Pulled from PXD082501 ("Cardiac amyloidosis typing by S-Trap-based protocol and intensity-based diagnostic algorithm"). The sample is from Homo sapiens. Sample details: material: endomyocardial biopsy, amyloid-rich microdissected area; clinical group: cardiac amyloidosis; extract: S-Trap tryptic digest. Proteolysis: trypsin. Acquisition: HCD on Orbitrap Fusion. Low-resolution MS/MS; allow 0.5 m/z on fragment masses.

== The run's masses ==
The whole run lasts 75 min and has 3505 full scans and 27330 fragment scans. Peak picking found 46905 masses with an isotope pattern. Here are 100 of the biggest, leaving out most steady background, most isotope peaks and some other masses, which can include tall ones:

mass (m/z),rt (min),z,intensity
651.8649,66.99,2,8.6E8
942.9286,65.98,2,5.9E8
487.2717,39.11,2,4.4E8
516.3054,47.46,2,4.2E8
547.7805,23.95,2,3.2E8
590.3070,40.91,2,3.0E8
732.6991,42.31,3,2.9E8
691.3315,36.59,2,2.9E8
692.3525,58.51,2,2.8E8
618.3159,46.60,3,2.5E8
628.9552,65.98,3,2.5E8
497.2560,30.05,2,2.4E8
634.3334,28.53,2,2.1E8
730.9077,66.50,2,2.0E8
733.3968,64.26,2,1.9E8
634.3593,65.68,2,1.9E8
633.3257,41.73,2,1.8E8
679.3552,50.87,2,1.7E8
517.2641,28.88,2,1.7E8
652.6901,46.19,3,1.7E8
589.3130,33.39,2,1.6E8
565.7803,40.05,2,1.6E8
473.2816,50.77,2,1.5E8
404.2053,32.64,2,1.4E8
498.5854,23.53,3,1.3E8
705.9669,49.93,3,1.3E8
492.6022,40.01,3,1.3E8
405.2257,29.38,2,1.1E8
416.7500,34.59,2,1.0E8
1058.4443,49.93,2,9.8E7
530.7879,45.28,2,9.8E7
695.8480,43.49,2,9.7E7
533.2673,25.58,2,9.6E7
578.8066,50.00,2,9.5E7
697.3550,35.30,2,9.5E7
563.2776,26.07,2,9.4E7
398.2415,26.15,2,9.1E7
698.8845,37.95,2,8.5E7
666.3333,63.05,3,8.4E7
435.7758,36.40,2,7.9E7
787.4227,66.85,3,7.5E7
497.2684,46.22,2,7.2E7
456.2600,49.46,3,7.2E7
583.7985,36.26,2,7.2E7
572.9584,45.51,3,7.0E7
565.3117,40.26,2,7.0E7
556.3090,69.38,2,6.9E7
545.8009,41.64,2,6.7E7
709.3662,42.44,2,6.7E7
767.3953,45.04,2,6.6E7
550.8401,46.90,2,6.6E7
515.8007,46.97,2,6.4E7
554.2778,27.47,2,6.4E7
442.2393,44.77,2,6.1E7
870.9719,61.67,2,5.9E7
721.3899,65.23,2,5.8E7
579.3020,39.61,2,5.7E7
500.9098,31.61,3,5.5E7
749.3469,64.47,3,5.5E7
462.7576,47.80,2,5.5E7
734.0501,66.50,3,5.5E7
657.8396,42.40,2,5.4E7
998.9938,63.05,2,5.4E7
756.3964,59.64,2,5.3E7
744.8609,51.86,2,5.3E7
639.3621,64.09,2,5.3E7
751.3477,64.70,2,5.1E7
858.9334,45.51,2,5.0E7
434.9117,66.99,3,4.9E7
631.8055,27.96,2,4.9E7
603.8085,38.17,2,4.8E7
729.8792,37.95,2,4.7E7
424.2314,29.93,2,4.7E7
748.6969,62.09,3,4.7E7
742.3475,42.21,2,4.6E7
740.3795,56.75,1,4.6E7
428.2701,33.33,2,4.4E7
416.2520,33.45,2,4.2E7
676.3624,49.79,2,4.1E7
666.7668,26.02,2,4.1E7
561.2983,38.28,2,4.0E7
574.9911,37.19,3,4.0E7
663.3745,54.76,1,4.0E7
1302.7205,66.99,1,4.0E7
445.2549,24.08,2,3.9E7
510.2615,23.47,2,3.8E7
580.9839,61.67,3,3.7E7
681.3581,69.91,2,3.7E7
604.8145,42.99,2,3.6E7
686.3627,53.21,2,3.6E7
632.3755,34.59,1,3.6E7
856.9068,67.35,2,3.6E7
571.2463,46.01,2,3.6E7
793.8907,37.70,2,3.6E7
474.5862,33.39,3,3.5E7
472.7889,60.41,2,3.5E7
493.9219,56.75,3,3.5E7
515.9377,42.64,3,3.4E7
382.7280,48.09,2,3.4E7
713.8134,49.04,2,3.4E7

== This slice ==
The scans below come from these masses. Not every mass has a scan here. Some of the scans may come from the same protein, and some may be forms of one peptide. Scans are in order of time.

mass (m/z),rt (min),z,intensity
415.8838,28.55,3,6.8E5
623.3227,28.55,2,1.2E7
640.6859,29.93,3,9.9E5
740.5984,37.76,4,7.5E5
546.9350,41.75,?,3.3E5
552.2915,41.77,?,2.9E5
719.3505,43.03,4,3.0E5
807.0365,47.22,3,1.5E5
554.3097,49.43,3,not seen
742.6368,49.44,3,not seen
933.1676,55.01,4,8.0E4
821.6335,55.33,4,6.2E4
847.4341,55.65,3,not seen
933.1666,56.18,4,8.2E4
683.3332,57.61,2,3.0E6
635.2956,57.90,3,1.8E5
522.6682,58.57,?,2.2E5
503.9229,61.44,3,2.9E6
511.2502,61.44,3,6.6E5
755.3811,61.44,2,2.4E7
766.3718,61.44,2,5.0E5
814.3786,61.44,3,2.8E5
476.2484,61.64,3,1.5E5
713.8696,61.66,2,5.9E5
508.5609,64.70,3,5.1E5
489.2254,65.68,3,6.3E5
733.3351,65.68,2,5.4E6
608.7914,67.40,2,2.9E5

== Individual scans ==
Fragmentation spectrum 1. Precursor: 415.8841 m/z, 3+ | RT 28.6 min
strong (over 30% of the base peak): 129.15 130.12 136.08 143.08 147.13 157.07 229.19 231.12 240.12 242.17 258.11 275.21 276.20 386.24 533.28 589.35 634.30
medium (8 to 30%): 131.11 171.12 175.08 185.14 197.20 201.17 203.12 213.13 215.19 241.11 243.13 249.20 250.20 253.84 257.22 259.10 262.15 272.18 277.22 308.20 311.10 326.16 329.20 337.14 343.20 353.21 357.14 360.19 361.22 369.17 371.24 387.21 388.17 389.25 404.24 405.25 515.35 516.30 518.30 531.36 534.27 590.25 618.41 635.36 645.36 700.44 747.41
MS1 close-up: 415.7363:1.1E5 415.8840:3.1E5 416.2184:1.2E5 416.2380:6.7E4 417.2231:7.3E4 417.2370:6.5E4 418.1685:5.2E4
Possible sequences:
  AAVEQLTEEQK (very high, 99%)
From: Troponin C, slow skeletal and cardiac muscles (TNNC1, P63316)
Labelled peaks:
mz,ion
129.15,y1-H2O
143.08,b2
147.13,y1
242.17,b3
250.20,b5^2
257.22,y2-H2O
275.21,y2
343.20,a4
353.21,b4-H2O
357.14,b7^2
371.24,b4
404.24,y3
533.28,y4
534.27,y4 13C
634.30,y5
635.36,y5 13C
747.41,y6

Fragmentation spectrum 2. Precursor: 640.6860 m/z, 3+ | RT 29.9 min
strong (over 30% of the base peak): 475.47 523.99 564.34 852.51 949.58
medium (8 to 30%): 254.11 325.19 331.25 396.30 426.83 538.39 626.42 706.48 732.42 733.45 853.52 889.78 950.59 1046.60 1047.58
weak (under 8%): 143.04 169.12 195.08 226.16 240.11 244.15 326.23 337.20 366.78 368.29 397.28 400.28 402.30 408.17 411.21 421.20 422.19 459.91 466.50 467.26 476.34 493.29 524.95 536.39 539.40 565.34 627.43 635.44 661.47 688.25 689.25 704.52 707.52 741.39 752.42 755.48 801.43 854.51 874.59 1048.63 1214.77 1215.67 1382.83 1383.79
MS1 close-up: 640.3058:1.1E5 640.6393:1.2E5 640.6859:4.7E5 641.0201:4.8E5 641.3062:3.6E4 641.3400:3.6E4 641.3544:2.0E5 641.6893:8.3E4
Possible sequences: not identified

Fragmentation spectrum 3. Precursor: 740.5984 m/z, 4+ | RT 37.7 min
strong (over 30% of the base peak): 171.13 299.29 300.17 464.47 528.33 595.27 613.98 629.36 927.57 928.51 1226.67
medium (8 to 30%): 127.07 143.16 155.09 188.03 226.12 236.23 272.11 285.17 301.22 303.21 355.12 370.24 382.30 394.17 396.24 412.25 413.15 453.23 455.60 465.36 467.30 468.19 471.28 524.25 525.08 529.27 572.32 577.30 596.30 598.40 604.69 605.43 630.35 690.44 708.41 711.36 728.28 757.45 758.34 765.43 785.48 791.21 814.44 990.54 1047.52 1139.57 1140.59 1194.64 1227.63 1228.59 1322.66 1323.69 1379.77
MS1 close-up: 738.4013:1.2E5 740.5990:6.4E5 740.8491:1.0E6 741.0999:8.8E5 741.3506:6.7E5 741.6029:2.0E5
Possible sequences:
  GPP(+15.99)GAAGAP(+15.99)GPQGFQGPAGEP(+15.99)GEP(+15.99)GQTGPAGAR (moderate, 70%)
From: Collagen alpha-2(I) chain (COL1A2, P08123), if the peptide is right
Labelled peaks:
mz,ion
127.07,a2
155.09,b2
236.23,y5^2
285.17,y3-H2O
303.21,y3
396.24,b5
464.47,y10^2
467.30,b6
471.28,y5
524.25,b7
528.33,y6
529.27,y6 13C
577.30,b8-H2O
595.27,b8
596.30,b8 13C
613.98,y13^2
629.36,y7
630.35,y7 13C
690.44,b16^2 or b9-H2O
708.41,b9
757.45,y8
765.43,b10
791.21,y17^2
814.44,y9
927.57,y10
928.51,y10 13C
990.54,b12
1047.52,b13
1194.64,b14
1226.67,y13
1227.63,y13 13C
1322.66,b15
1323.69,b15 13C
1379.77,b16

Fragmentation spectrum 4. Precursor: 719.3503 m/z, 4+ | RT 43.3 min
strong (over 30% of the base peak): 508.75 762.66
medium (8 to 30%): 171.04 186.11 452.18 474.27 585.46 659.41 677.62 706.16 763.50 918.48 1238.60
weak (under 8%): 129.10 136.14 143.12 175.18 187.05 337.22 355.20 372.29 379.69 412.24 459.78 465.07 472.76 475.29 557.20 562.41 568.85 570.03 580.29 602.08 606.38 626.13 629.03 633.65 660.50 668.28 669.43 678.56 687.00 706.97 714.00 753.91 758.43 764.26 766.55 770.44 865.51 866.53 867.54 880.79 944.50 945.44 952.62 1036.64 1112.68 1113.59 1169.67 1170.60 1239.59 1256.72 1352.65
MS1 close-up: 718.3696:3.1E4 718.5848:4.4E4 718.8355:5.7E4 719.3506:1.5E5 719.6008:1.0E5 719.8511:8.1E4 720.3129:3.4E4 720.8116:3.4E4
Possible sequences:
  GEQGPP(+15.99)GPP(+15.99)GFQGLP(+15.99)GPSGPAGEVGKP(+15.99)GER (low, 55%)
  GEQGPPGP(+15.99)P(+15.99)GFQGLP(+15.99)GPSGPAGEVGKP(+15.99)GER (very low, 10%)
From: Collagen alpha-2(I) chain (COL1A2, P08123), if the peptide is right
Labelled peaks for the leading candidate:
mz,ion
175.18,y1
355.20,b4-NH3
372.29,b4
379.69,y7^2
452.18,b5-NH3
472.76,y9^2
474.27,y4
475.29,y4 13C
508.75,y16^3 or y10^2
585.46,y12^2
659.41,y6
677.62,y14^2
706.16,y15^2
758.43,y7
762.66,y16^2
944.50,y9
945.44,y9 13C
1112.68,y11
1169.67,y12
1170.60,y12 13C
1238.60,b13
1256.72,y13

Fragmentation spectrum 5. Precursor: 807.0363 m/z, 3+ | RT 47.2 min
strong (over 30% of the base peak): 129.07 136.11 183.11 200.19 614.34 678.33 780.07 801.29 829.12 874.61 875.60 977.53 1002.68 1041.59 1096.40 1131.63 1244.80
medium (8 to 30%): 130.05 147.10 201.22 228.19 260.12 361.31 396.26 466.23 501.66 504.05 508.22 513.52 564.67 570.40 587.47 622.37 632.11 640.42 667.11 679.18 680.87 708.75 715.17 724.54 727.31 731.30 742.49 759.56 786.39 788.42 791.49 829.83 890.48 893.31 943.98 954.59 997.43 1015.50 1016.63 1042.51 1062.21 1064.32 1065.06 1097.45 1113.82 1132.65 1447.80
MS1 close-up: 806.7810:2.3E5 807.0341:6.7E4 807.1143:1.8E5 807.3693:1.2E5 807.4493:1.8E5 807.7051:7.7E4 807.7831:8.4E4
Possible sequences:
  ANIRDN(+0.98)GDGTYTVSYLPDM(+15.99)SGR (moderate, 70%)
  AN(+0.98)IRDNGDGTYTVSYLPDM(+15.99)SGR (very low, 10%)
From: Filamin-C (FLNC, Q14315), if the peptide is right
Labelled peaks for the leading candidate:
mz,ion
136.11,imm Y
228.19,b4^2
396.26,y7^2
466.23,y4
508.22,b10^2
570.40,b5
640.42,b12^2
678.33,y6
679.18,y6 13C
680.87,b13-H2O^2
724.54,b14-H2O^2 or b7-H2O
742.49,b7
791.49,y7
801.29,p-H2O^3
954.59,y8
977.53,b18^2
997.43,b10-H2O
1015.50,b10
1041.59,y9
1042.51,y9 13C
1447.80,b14-H2O

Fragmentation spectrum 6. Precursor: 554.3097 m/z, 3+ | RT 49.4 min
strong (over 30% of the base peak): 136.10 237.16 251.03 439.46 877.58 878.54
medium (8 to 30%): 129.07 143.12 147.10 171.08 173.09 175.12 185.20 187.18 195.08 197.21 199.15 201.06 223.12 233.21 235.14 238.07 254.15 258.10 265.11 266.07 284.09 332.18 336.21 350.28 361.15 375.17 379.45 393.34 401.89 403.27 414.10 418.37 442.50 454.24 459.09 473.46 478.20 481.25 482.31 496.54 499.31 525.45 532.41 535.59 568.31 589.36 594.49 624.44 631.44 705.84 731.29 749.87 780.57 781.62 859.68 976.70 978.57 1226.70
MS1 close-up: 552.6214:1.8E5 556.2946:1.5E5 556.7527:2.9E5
Possible sequences:
  TYAVSYVPK(+27.99)VAGLHK (high, 90%)
From: Filamin-C (FLNC, Q14315)
Labelled peaks:
mz,ion
136.10,imm Y
147.10,y1
199.15,y3^2
237.16,a2
265.11,b2
284.09,y2
336.21,b3
439.46,y8^2
454.24,y4
525.45,y5
624.44,y6
780.57,y7
781.62,y7 13C
877.58,y8
878.54,y8 13C
976.70,y9
1226.70,y11

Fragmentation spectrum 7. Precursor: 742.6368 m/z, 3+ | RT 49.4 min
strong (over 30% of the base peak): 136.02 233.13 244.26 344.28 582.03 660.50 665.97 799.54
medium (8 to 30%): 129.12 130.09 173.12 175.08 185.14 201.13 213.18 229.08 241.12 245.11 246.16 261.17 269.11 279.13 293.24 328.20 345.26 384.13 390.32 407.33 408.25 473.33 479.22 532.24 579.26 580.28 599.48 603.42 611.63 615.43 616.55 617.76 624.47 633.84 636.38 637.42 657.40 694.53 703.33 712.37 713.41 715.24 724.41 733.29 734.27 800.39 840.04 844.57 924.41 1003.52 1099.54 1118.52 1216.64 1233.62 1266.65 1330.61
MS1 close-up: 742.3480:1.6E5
Possible sequences:
  VEDYEPYPDDGM(+15.99)GYGDYPK (very high, 99%)
From: NADH dehydrogenase [ubiquinone] 1 beta subcomplex subunit 8, mitochondrial (NDUFB8, O95169)
Labelled peaks:
mz,ion
136.02,imm Y
201.13,a2
229.08,b2
244.26,y2
344.28,b3
390.32,y3-NH3
407.33,y3
579.26,y5
603.42,b10-H2O^2
636.38,b5
665.97,y12^2
724.41,y6-H2O
799.54,y7
800.39,y7 13C
1003.52,y9
1118.52,y10
1233.62,y11
1330.61,y12

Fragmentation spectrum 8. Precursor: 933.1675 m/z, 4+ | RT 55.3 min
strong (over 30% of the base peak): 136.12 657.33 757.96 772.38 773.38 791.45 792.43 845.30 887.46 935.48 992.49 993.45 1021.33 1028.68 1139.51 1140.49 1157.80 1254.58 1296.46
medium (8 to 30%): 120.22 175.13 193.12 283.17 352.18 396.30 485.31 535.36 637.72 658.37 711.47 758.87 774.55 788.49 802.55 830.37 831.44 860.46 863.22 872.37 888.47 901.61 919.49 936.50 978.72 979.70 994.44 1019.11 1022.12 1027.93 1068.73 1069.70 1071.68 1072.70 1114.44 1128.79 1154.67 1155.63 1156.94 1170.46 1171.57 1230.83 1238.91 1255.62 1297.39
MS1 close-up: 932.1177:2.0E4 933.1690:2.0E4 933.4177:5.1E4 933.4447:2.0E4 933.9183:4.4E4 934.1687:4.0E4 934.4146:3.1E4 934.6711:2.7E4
Possible sequences:
  GPQGHQGPAGPP(+15.99)GPP(+15.99)GPP(+15.99)GP(+15.99)PGVSGGGYDFGYDGDFYR (very low, 30%)
  GPQGHQGPAGP(+15.99)PGPP(+15.99)GPP(+15.99)GPP(+15.99)GVSGGGYDFGYDGDFYR (very low, 25%)
  GPQGHQGPAGP(+15.99)P(+15.99)GPP(+15.99)GPP(+15.99)GPPGVSGGGYDFGYDGDFYR (very low, 5%)
From: Collagen alpha-2(I) chain (COL1A2, P08123), if the peptide is right
Labelled peaks for the leading candidate:
mz,ion
120.22,imm F
136.12,imm Y
175.13,y1
283.17,b3
485.31,y3
657.33,y5
658.37,y5 13C
711.47,b16^2
772.38,y6
773.38,y6 13C
830.37,b9
831.44,b9 13C
845.30,b19^2
887.46,b10
888.47,b10 13C
901.61,b20^2
935.48,y7
936.50,y7 13C
978.72,b22^2
992.49,y8
993.45,y8 13C
1019.11,b23-H2O^2
1021.33,y19^2
1027.93,b23^2
1071.68,b24^2
1128.79,b26^2
1139.51,y9
1140.49,y9 13C
1154.67,b13
1155.63,b13 13C
1156.94,b27^2
1238.91,b28^2
1254.58,y10
1255.62,y10 13C
1296.46,b29^2

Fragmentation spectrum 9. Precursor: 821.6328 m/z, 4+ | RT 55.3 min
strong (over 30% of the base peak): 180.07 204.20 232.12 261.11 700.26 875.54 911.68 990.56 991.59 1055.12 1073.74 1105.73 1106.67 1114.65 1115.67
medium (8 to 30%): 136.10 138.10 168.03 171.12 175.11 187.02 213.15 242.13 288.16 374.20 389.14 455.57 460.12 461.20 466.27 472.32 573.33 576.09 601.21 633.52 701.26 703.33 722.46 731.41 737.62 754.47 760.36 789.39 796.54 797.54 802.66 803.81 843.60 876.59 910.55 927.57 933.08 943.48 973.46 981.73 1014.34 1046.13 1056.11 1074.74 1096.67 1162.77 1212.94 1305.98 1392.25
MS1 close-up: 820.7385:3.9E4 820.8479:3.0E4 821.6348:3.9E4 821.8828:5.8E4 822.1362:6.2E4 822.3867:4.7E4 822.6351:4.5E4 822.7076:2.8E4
Possible sequences:
  IM(+15.99)LQATGETITEDDIEELM(+15.99)KDGDKNNDGR (very high, 99%)
From: Troponin C, slow skeletal and cardiac muscles (TNNC1, P63316)
Labelled peaks:
mz,ion
175.11,y1
232.12,y2
261.11,b2
288.16,y5^2
374.20,b3
461.20,y4
573.33,b5
633.52,y11^2
703.33,y6
731.41,b7
737.62,y19^3
754.47,y13^2
875.54,y15^2 or y8
933.08,y16^2
943.48,b9-H2O
973.46,y9-NH3
990.56,y17^2 or y9
1046.13,y18-H2O^2
1055.12,y18^2
1096.67,y19-H2O^2
1105.73,y19^2
1212.94,y21^2
1305.98,y23^2

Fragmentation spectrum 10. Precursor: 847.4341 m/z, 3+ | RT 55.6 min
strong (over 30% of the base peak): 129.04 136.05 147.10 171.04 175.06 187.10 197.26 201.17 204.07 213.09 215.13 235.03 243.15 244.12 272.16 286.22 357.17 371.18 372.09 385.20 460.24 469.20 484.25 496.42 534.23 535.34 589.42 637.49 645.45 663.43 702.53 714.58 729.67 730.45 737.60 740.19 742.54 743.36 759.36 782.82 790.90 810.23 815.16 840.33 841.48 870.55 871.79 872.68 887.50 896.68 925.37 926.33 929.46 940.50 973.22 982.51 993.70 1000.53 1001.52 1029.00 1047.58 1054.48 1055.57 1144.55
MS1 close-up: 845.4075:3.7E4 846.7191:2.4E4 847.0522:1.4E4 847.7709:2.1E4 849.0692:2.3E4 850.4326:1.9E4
Possible sequences:
  IGDVVLSIDGIN(+0.98)AQGM(+15.99)THLEAQNK (low, 55%)
  IGDVVLSIDGINAQ(+0.98)GM(+15.99)THLEAQNK (very low, 20%)
  IGDVVLSIDGINAQGM(+15.99)THLEAQNK with an M+1 precursor (very low, 20%)
From: Isoform 6 of PDZ and LIM domain protein 5 (PDLIM5, Q96HC4-6) (or a close relative)
Labelled peaks for the leading candidate:
mz,ion
147.10,y1
171.04,b2
286.22,b3
385.20,b4
460.24,y4
484.25,b5
589.42,y5
702.53,y6
815.16,y15^2
940.50,y8
1029.00,y19^2
1144.55,y10

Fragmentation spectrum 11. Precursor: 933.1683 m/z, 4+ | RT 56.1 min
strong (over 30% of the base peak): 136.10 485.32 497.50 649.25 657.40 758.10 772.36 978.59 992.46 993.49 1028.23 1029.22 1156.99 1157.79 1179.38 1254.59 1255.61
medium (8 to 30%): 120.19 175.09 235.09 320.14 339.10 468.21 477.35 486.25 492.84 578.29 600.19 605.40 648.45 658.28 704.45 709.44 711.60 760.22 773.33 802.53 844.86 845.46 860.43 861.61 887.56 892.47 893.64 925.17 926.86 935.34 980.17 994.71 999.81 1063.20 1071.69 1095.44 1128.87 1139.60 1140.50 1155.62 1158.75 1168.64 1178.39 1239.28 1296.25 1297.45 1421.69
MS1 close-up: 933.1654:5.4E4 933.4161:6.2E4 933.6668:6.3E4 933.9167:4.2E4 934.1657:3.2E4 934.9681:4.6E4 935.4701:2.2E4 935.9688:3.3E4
Possible sequences:
  GPQGHQGPAGPPGP(+15.99)P(+15.99)GPP(+15.99)GPP(+15.99)GVSGGGYDFGYDGDFYR (very low, 35%)
  GPQGHQGPAGPP(+15.99)GPP(+15.99)GPPGP(+15.99)P(+15.99)GVSGGGYDFGYDGDFYR (very low, 20%)
  GPQGHQGPAGPP(+15.99)GP(+15.99)P(+15.99)GPPGPP(+15.99)GVSGGGYDFGYDGDFYR (very low, 5%)
From: Collagen alpha-2(I) chain (COL1A2, P08123), if the peptide is right
Labelled peaks for the leading candidate:
mz,ion
120.19,imm F
136.10,imm Y
175.09,y1
468.21,y7^2 or y3-NH3
477.35,b5
485.32,y3
486.25,y3 13C
492.84,b11^2
600.19,y4
605.40,b6
657.40,y5
658.28,y5 13C
709.44,y11^2
711.60,b16^2
760.22,b17^2
772.36,y6
773.33,y6 13C
844.86,b19^2
887.56,b10
893.64,b20^2
935.34,y7
978.59,b22^2
992.46,y8
993.49,y8 13C
1028.23,b23^2
1071.69,b24^2
1128.87,b26^2
1139.60,y9
1140.50,y9 13C
1156.99,b27^2
1254.59,y10
1255.61,y10 13C
1296.25,b29^2
1421.69,b16

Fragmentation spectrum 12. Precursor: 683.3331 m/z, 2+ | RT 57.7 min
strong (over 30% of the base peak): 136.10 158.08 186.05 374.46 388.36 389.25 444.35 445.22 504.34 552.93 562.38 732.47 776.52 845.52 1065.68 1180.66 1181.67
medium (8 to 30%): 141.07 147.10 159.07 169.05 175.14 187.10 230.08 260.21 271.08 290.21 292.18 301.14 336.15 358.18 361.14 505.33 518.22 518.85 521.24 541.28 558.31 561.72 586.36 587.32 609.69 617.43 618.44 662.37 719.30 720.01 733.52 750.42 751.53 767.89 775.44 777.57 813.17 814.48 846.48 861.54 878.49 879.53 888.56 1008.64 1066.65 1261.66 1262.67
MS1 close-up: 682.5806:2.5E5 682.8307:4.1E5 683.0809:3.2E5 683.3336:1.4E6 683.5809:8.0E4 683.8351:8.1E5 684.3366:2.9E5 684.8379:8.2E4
Possible sequences:
  NADGYIDLDELK (very high, 99%)
From: Troponin C, slow skeletal and cardiac muscles (TNNC1, P63316)
Labelled peaks:
mz,ion
136.10,imm Y
147.10,y1
158.08,a2
169.05,b2-NH3
186.05,b2
260.21,y2
301.14,b3
358.18,b4
504.34,y4
505.33,y4 13C
521.24,b5
617.43,y5
732.47,y6
845.52,y7
846.48,y7 13C
1008.64,y8
1065.68,y9
1066.65,y9 13C
1180.66,y10
1181.67,y10 13C

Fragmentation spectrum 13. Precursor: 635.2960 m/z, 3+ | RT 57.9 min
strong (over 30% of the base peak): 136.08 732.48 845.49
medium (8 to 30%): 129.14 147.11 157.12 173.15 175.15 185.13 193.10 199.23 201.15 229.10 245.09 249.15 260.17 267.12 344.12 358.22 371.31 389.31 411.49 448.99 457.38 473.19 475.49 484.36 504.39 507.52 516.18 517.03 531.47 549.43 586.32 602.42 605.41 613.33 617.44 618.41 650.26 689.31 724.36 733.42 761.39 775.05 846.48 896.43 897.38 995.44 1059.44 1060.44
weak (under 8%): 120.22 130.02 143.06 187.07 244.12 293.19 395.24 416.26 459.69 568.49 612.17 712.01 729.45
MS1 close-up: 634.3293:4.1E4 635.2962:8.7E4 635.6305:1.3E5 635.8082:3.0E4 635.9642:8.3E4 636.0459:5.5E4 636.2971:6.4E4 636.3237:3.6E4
Compared with scan 12, this peptide measures about 538.21 Da heavier. The peaks in common include that scan's y1, y2, y4, y5, y6 and y7. Moved by the same mass: that scan's b2 to 724.36 (b6 here), b4 to 896.43 (b8 here), b5 to 1059.44 (b9 here).
Possible sequences:
  M(+15.99)FDKN(+0.98)ADGYIDLDELK (high, 85%)
From: Troponin C, slow skeletal and cardiac muscles (TNNC1, P63316)
Labelled peaks:
mz,ion
120.22,imm F
129.14,y1-H2O
136.08,imm Y
147.11,y1
260.17,y2
267.12,a2
371.31,y3-H2O
389.31,y3
448.99,b8^2
504.39,y4
617.44,y5
618.41,y5 13C
724.36,b6
732.48,y6
733.42,y6 13C
845.49,y7
846.48,y7 13C
896.43,b8
897.38,b8 13C
1059.44,b9
1060.44,b9 13C

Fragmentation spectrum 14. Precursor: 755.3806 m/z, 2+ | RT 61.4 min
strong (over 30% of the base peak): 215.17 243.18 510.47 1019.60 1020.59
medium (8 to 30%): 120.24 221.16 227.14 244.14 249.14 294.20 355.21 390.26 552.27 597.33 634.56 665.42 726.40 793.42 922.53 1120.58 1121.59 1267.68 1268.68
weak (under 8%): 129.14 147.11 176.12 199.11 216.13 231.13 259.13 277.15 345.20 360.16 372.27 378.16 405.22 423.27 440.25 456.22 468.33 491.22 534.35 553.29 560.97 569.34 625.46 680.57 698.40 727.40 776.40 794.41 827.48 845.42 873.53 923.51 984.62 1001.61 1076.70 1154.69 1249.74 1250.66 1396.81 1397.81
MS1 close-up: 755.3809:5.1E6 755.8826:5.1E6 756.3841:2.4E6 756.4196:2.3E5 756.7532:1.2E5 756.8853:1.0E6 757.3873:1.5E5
Possible sequences:
  IEFTPEQIEEFK (very high, 99%)
From: Myosin light chain 3 (MYL3, P08590)
Labelled peaks:
mz,ion
120.24,imm F
129.14,y1-H2O
147.11,y1
215.17,a2
243.18,b2
277.15,y2-NH3
294.20,y2
372.27,b3-H2O
390.26,b3
405.22,y3-H2O
423.27,y3
491.22,b4
510.47,y8^2
534.35,y4-H2O
552.27,y4
553.29,y4 13C
560.97,y9^2
634.56,y10^2
665.42,y5
776.40,y6-NH3
793.42,y6
794.41,y6 13C
827.48,b7-H2O
845.42,b7
922.53,y7
923.51,y7 13C
1001.61,y8-H2O
1019.60,y8
1020.59,y8 13C
1120.58,y9
1121.59,y9 13C
1249.74,y10-H2O
1250.66,y10-NH3
1267.68,y10
1268.68,y10 13C
1396.81,y11
1397.81,y11 13C

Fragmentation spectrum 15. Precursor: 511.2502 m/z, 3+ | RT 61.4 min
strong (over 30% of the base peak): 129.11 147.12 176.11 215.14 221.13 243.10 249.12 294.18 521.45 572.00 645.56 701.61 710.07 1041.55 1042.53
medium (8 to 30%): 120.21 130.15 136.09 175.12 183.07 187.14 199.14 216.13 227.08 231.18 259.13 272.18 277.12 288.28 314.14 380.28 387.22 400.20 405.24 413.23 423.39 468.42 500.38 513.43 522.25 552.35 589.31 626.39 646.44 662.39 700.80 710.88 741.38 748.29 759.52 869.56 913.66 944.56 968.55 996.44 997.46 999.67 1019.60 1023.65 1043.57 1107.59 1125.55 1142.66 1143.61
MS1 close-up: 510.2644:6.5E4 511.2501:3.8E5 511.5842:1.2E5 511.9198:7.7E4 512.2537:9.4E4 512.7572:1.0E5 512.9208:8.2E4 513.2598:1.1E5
Against scan 14, this peptide measures about 21.98 Da heavier. Shared peaks include that scan's b2, y1, y2, y3 and y4. Moved by the same mass, divided by the ion's charge: scan 14's y7 to 944.56, y8 to 1041.55, y8^2 to 521.45, y9 to 1142.66, y9^2 to 572.00.
Possible sequences:
  IEFTPEQIEEFK + a sodium ion in place of a proton (+21.982 Da) (site open) (high, 90%)
From: Myosin light chain 3 (MYL3, P08590)
Labelled peaks:
mz,ion
120.21,imm F
129.11,y1-H2O
147.12,y1
215.14,a2
243.10,b2
277.12,y2-NH3 or y4^2
294.18,y2
405.24,y3-H2O
423.39,y3
521.45,y8^2
552.35,y4
572.00,y9^2
645.56,y10^2
710.07,y11^2
944.56,y7
1041.55,y8
1042.53,y8 13C
1142.66,y9

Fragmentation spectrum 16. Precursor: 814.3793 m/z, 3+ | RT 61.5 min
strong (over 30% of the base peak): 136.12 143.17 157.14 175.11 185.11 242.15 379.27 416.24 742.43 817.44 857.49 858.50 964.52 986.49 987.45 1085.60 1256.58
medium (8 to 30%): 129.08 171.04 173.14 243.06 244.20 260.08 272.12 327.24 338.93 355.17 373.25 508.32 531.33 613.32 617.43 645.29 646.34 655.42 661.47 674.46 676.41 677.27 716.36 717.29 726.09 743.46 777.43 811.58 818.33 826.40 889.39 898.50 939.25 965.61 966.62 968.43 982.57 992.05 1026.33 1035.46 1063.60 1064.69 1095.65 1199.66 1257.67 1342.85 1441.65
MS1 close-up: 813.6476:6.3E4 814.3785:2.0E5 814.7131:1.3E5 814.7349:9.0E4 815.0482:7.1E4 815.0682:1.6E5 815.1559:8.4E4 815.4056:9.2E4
Possible sequences:
  VATTYSSLSSSTGNVEDSFEGFR (very high, 99%)
From: Isoform 6 of PDZ and LIM domain protein 5 (PDLIM5, Q96HC4-6)
Labelled peaks:
mz,ion
136.12,imm Y
143.17,a2
157.14,y1-H2O
171.04,b2
175.11,y1
244.20,a3
272.12,b3
355.17,b4-H2O
373.25,b4
379.27,y3
508.32,y4
655.42,y5
742.43,y6
743.46,y6 13C
857.49,y7
858.50,y7 13C
968.43,y8-H2O
986.49,y8
987.45,y8 13C
1035.46,y19^2
1085.60,y9
1199.66,y10
1256.58,y11
1257.67,y11 13C

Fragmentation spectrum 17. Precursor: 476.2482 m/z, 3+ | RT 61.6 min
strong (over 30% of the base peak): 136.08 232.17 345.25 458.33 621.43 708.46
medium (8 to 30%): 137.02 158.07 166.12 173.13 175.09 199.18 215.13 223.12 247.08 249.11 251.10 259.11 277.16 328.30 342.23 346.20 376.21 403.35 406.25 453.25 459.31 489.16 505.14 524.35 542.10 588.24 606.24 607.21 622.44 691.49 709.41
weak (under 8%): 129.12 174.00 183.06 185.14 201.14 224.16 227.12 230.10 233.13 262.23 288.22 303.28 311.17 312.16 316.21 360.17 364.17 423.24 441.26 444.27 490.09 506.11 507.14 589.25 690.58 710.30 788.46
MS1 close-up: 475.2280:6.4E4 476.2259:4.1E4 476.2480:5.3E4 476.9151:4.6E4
Possible sequences:
  VM(+15.99)EETLSYLLGR (very high, 99%)
From: Arginase-1 (ARG1, P05089)
Labelled peaks:
mz,ion
136.08,imm Y
158.07,y1-NH3
173.13,y3^2
175.09,y1
215.13,y2-NH3
232.17,y2
247.08,b2
311.17,y5^2
345.25,y3
360.17,b6^2
376.21,b3
441.26,y4-NH3
458.33,y4
459.31,y4 13C
505.14,b4
542.10,b9^2
588.24,b5-H2O
589.25,b5-H2O 13C
606.24,b5
621.43,y5
622.44,y5 13C
708.46,y6
709.41,y6 13C

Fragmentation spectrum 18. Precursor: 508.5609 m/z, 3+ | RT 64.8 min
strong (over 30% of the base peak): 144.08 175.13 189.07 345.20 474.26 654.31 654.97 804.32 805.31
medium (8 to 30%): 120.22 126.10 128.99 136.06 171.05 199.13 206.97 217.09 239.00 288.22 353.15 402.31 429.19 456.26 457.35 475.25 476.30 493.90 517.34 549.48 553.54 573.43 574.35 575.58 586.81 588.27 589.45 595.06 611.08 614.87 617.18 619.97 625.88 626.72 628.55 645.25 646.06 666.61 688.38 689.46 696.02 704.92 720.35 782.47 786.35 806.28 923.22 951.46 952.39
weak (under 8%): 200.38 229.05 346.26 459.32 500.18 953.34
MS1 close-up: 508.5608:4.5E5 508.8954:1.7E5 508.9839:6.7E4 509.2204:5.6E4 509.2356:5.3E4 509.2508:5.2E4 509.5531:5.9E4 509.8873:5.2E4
Possible sequences:
  DTGTYEDFVEGLR and a sodium ion in place of a proton (+21.982 Da), position not fixed by the fragments (high, 90%)
From: Myosin light chain 3 (MYL3, P08590)
Labelled peaks:
mz,ion
120.22,imm F
136.06,imm Y
175.13,y1
189.07,a2
199.13,b2-H2O
217.09,b2
288.22,y2
345.20,y3
456.26,y4-H2O
474.26,y4
475.25,y4 13C
493.90,y8^2
573.43,y5
574.35,y5 13C
575.58,y9^2
625.88,y10^2
654.31,y11^2
704.92,y12^2
720.35,y6
804.32,b7
805.31,b7 13C
951.46,b8

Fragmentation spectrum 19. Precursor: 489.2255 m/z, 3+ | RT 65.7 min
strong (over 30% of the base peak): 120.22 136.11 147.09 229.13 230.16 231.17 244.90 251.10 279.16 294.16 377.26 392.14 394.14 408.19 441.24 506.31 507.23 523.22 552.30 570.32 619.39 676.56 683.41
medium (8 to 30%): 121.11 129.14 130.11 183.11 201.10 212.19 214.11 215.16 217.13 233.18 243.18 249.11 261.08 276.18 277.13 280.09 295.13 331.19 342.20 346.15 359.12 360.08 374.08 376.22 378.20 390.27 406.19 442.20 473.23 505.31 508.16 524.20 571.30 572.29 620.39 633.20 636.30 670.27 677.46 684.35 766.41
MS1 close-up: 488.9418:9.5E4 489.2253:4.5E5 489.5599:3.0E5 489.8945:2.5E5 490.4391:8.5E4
Possible sequences:
  IDYDEFLEFM(+15.99)K (very high, 99%)
From: Troponin C, slow skeletal and cardiac muscles (TNNC1, P63316)
Labelled peaks:
mz,ion
120.22,imm F
129.14,y1-H2O
136.11,imm Y
147.09,y1
201.10,a2
229.13,b2
276.18,y2-H2O
277.13,y2-NH3
294.16,y2
342.20,y5^2
392.14,b6^2 or b3
441.24,y3
442.20,y3 13C
570.32,y4
571.30,y4 13C
619.39,y9^2
636.30,b5
683.41,y5
684.35,y5 13C

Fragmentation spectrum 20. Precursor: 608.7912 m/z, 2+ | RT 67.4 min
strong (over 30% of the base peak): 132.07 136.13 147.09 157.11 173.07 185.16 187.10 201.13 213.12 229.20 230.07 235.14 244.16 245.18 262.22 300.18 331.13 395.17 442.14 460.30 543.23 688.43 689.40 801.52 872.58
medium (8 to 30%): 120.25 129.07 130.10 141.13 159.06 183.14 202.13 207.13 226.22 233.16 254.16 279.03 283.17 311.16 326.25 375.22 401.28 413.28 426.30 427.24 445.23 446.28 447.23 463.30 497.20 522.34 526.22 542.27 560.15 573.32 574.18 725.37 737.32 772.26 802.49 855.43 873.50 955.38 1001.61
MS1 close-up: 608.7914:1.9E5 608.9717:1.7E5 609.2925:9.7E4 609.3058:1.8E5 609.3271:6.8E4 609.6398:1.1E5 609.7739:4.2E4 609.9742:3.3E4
Possible sequences:
  DNTDNPDLSIL (very high, 99%)
From: Calsequestrin-2 (CASQ2, O14958)
Labelled peaks:
mz,ion
132.07,y1
213.12,b2-NH3
331.13,b3
445.23,y4
446.28,b4
542.27,b5-H2O or y5-H2O
560.15,b5 or y5
772.26,b7
955.38,b9-NH3

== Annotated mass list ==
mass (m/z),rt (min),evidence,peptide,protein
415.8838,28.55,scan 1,AAVEQLTEEQK,TNNC1
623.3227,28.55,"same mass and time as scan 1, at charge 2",AAVEQLTEEQK,TNNC1
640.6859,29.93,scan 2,unknown,-
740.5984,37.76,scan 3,GPP(+15.99)GAAGAP(+15.99)GPQGFQGPAGEP(+15.99)GEP(+15.99)GQTGPAGAR (uncertain),"COL1A2, if the peptide is right"
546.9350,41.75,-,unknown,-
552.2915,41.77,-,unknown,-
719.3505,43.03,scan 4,GEQGPP(+15.99)GPP(+15.99)GFQGLP(+15.99)GPSGPAGEVGKP(+15.99)GER (uncertain),"COL1A2, if the peptide is right"
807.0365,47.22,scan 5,ANIRDN(+0.98)GDGTYTVSYLPDM(+15.99)SGR (uncertain),"FLNC, if the peptide is right"
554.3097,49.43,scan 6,TYAVSYVPK(+27.99)VAGLHK,FLNC
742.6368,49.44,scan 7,VEDYEPYPDDGM(+15.99)GYGDYPK,NDUFB8
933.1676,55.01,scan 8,GPQGHQGPAGPP(+15.99)GPP(+15.99)GPP(+15.99)GP(+15.99)PGVSGGGYDFGYDGDFYR (only a guess),"COL1A2, if the peptide is right"
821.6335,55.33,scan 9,IM(+15.99)LQATGETITEDDIEELM(+15.99)KDGDKNNDGR,TNNC1
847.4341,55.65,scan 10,IGDVVLSIDGIN(+0.98)AQGM(+15.99)THLEAQNK (modification uncertain),PDLIM5 (or a close relative)
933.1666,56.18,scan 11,GPQGHQGPAGPPGP(+15.99)P(+15.99)GPP(+15.99)GPP(+15.99)GVSGGGYDFGYDGDFYR (only a guess),"COL1A2, if the peptide is right"
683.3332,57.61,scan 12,NADGYIDLDELK,TNNC1
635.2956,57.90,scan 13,M(+15.99)FDKN(+0.98)ADGYIDLDELK,TNNC1
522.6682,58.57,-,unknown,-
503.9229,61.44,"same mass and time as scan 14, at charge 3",IEFTPEQIEEFK,MYL3
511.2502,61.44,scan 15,"IEFTPEQIEEFK, carrying a sodium ion in place of a proton (+21.982 Da) at an undetermined site",MYL3
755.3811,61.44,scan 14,IEFTPEQIEEFK,MYL3
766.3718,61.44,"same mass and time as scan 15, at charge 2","IEFTPEQIEEFK plus a sodium ion in place of a proton (+21.982 Da), site not determined",MYL3
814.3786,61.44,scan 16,VATTYSSLSSSTGNVEDSFEGFR,PDLIM5
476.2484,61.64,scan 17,VM(+15.99)EETLSYLLGR,ARG1
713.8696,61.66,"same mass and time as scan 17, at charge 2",VM(+15.99)EETLSYLLGR,ARG1
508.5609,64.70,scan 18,DTGTYEDFVEGLR + a sodium ion in place of a proton (+21.982 Da) (site open),MYL3
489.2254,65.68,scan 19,IDYDEFLEFM(+15.99)K,TNNC1
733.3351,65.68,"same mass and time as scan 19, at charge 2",IDYDEFLEFM(+15.99)K,TNNC1
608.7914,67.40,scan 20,DNTDNPDLSIL,CASQ2

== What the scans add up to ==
- Scans 1, 9, 12, 13 and 19: 5 peptides of Troponin C, slow skeletal and cardiac muscles (TNNC1, P63316). These scans cover residues 7-17 and 103-158 of its 161 residues.
- Scans 10 and 16: 2 peptides of Isoform 6 of PDZ and LIM domain protein 5 (PDLIM5, Q96HC4-6). These scans cover residues 46-69 and 238-260 of its 625 residues. 1 of the peptides could also come from a close relative.
- Scans 14, 15 and 18: 2 peptides of Myosin light chain 3 (MYL3, P08590). These scans cover residues 44-55 and 126-138 of its 195 residues.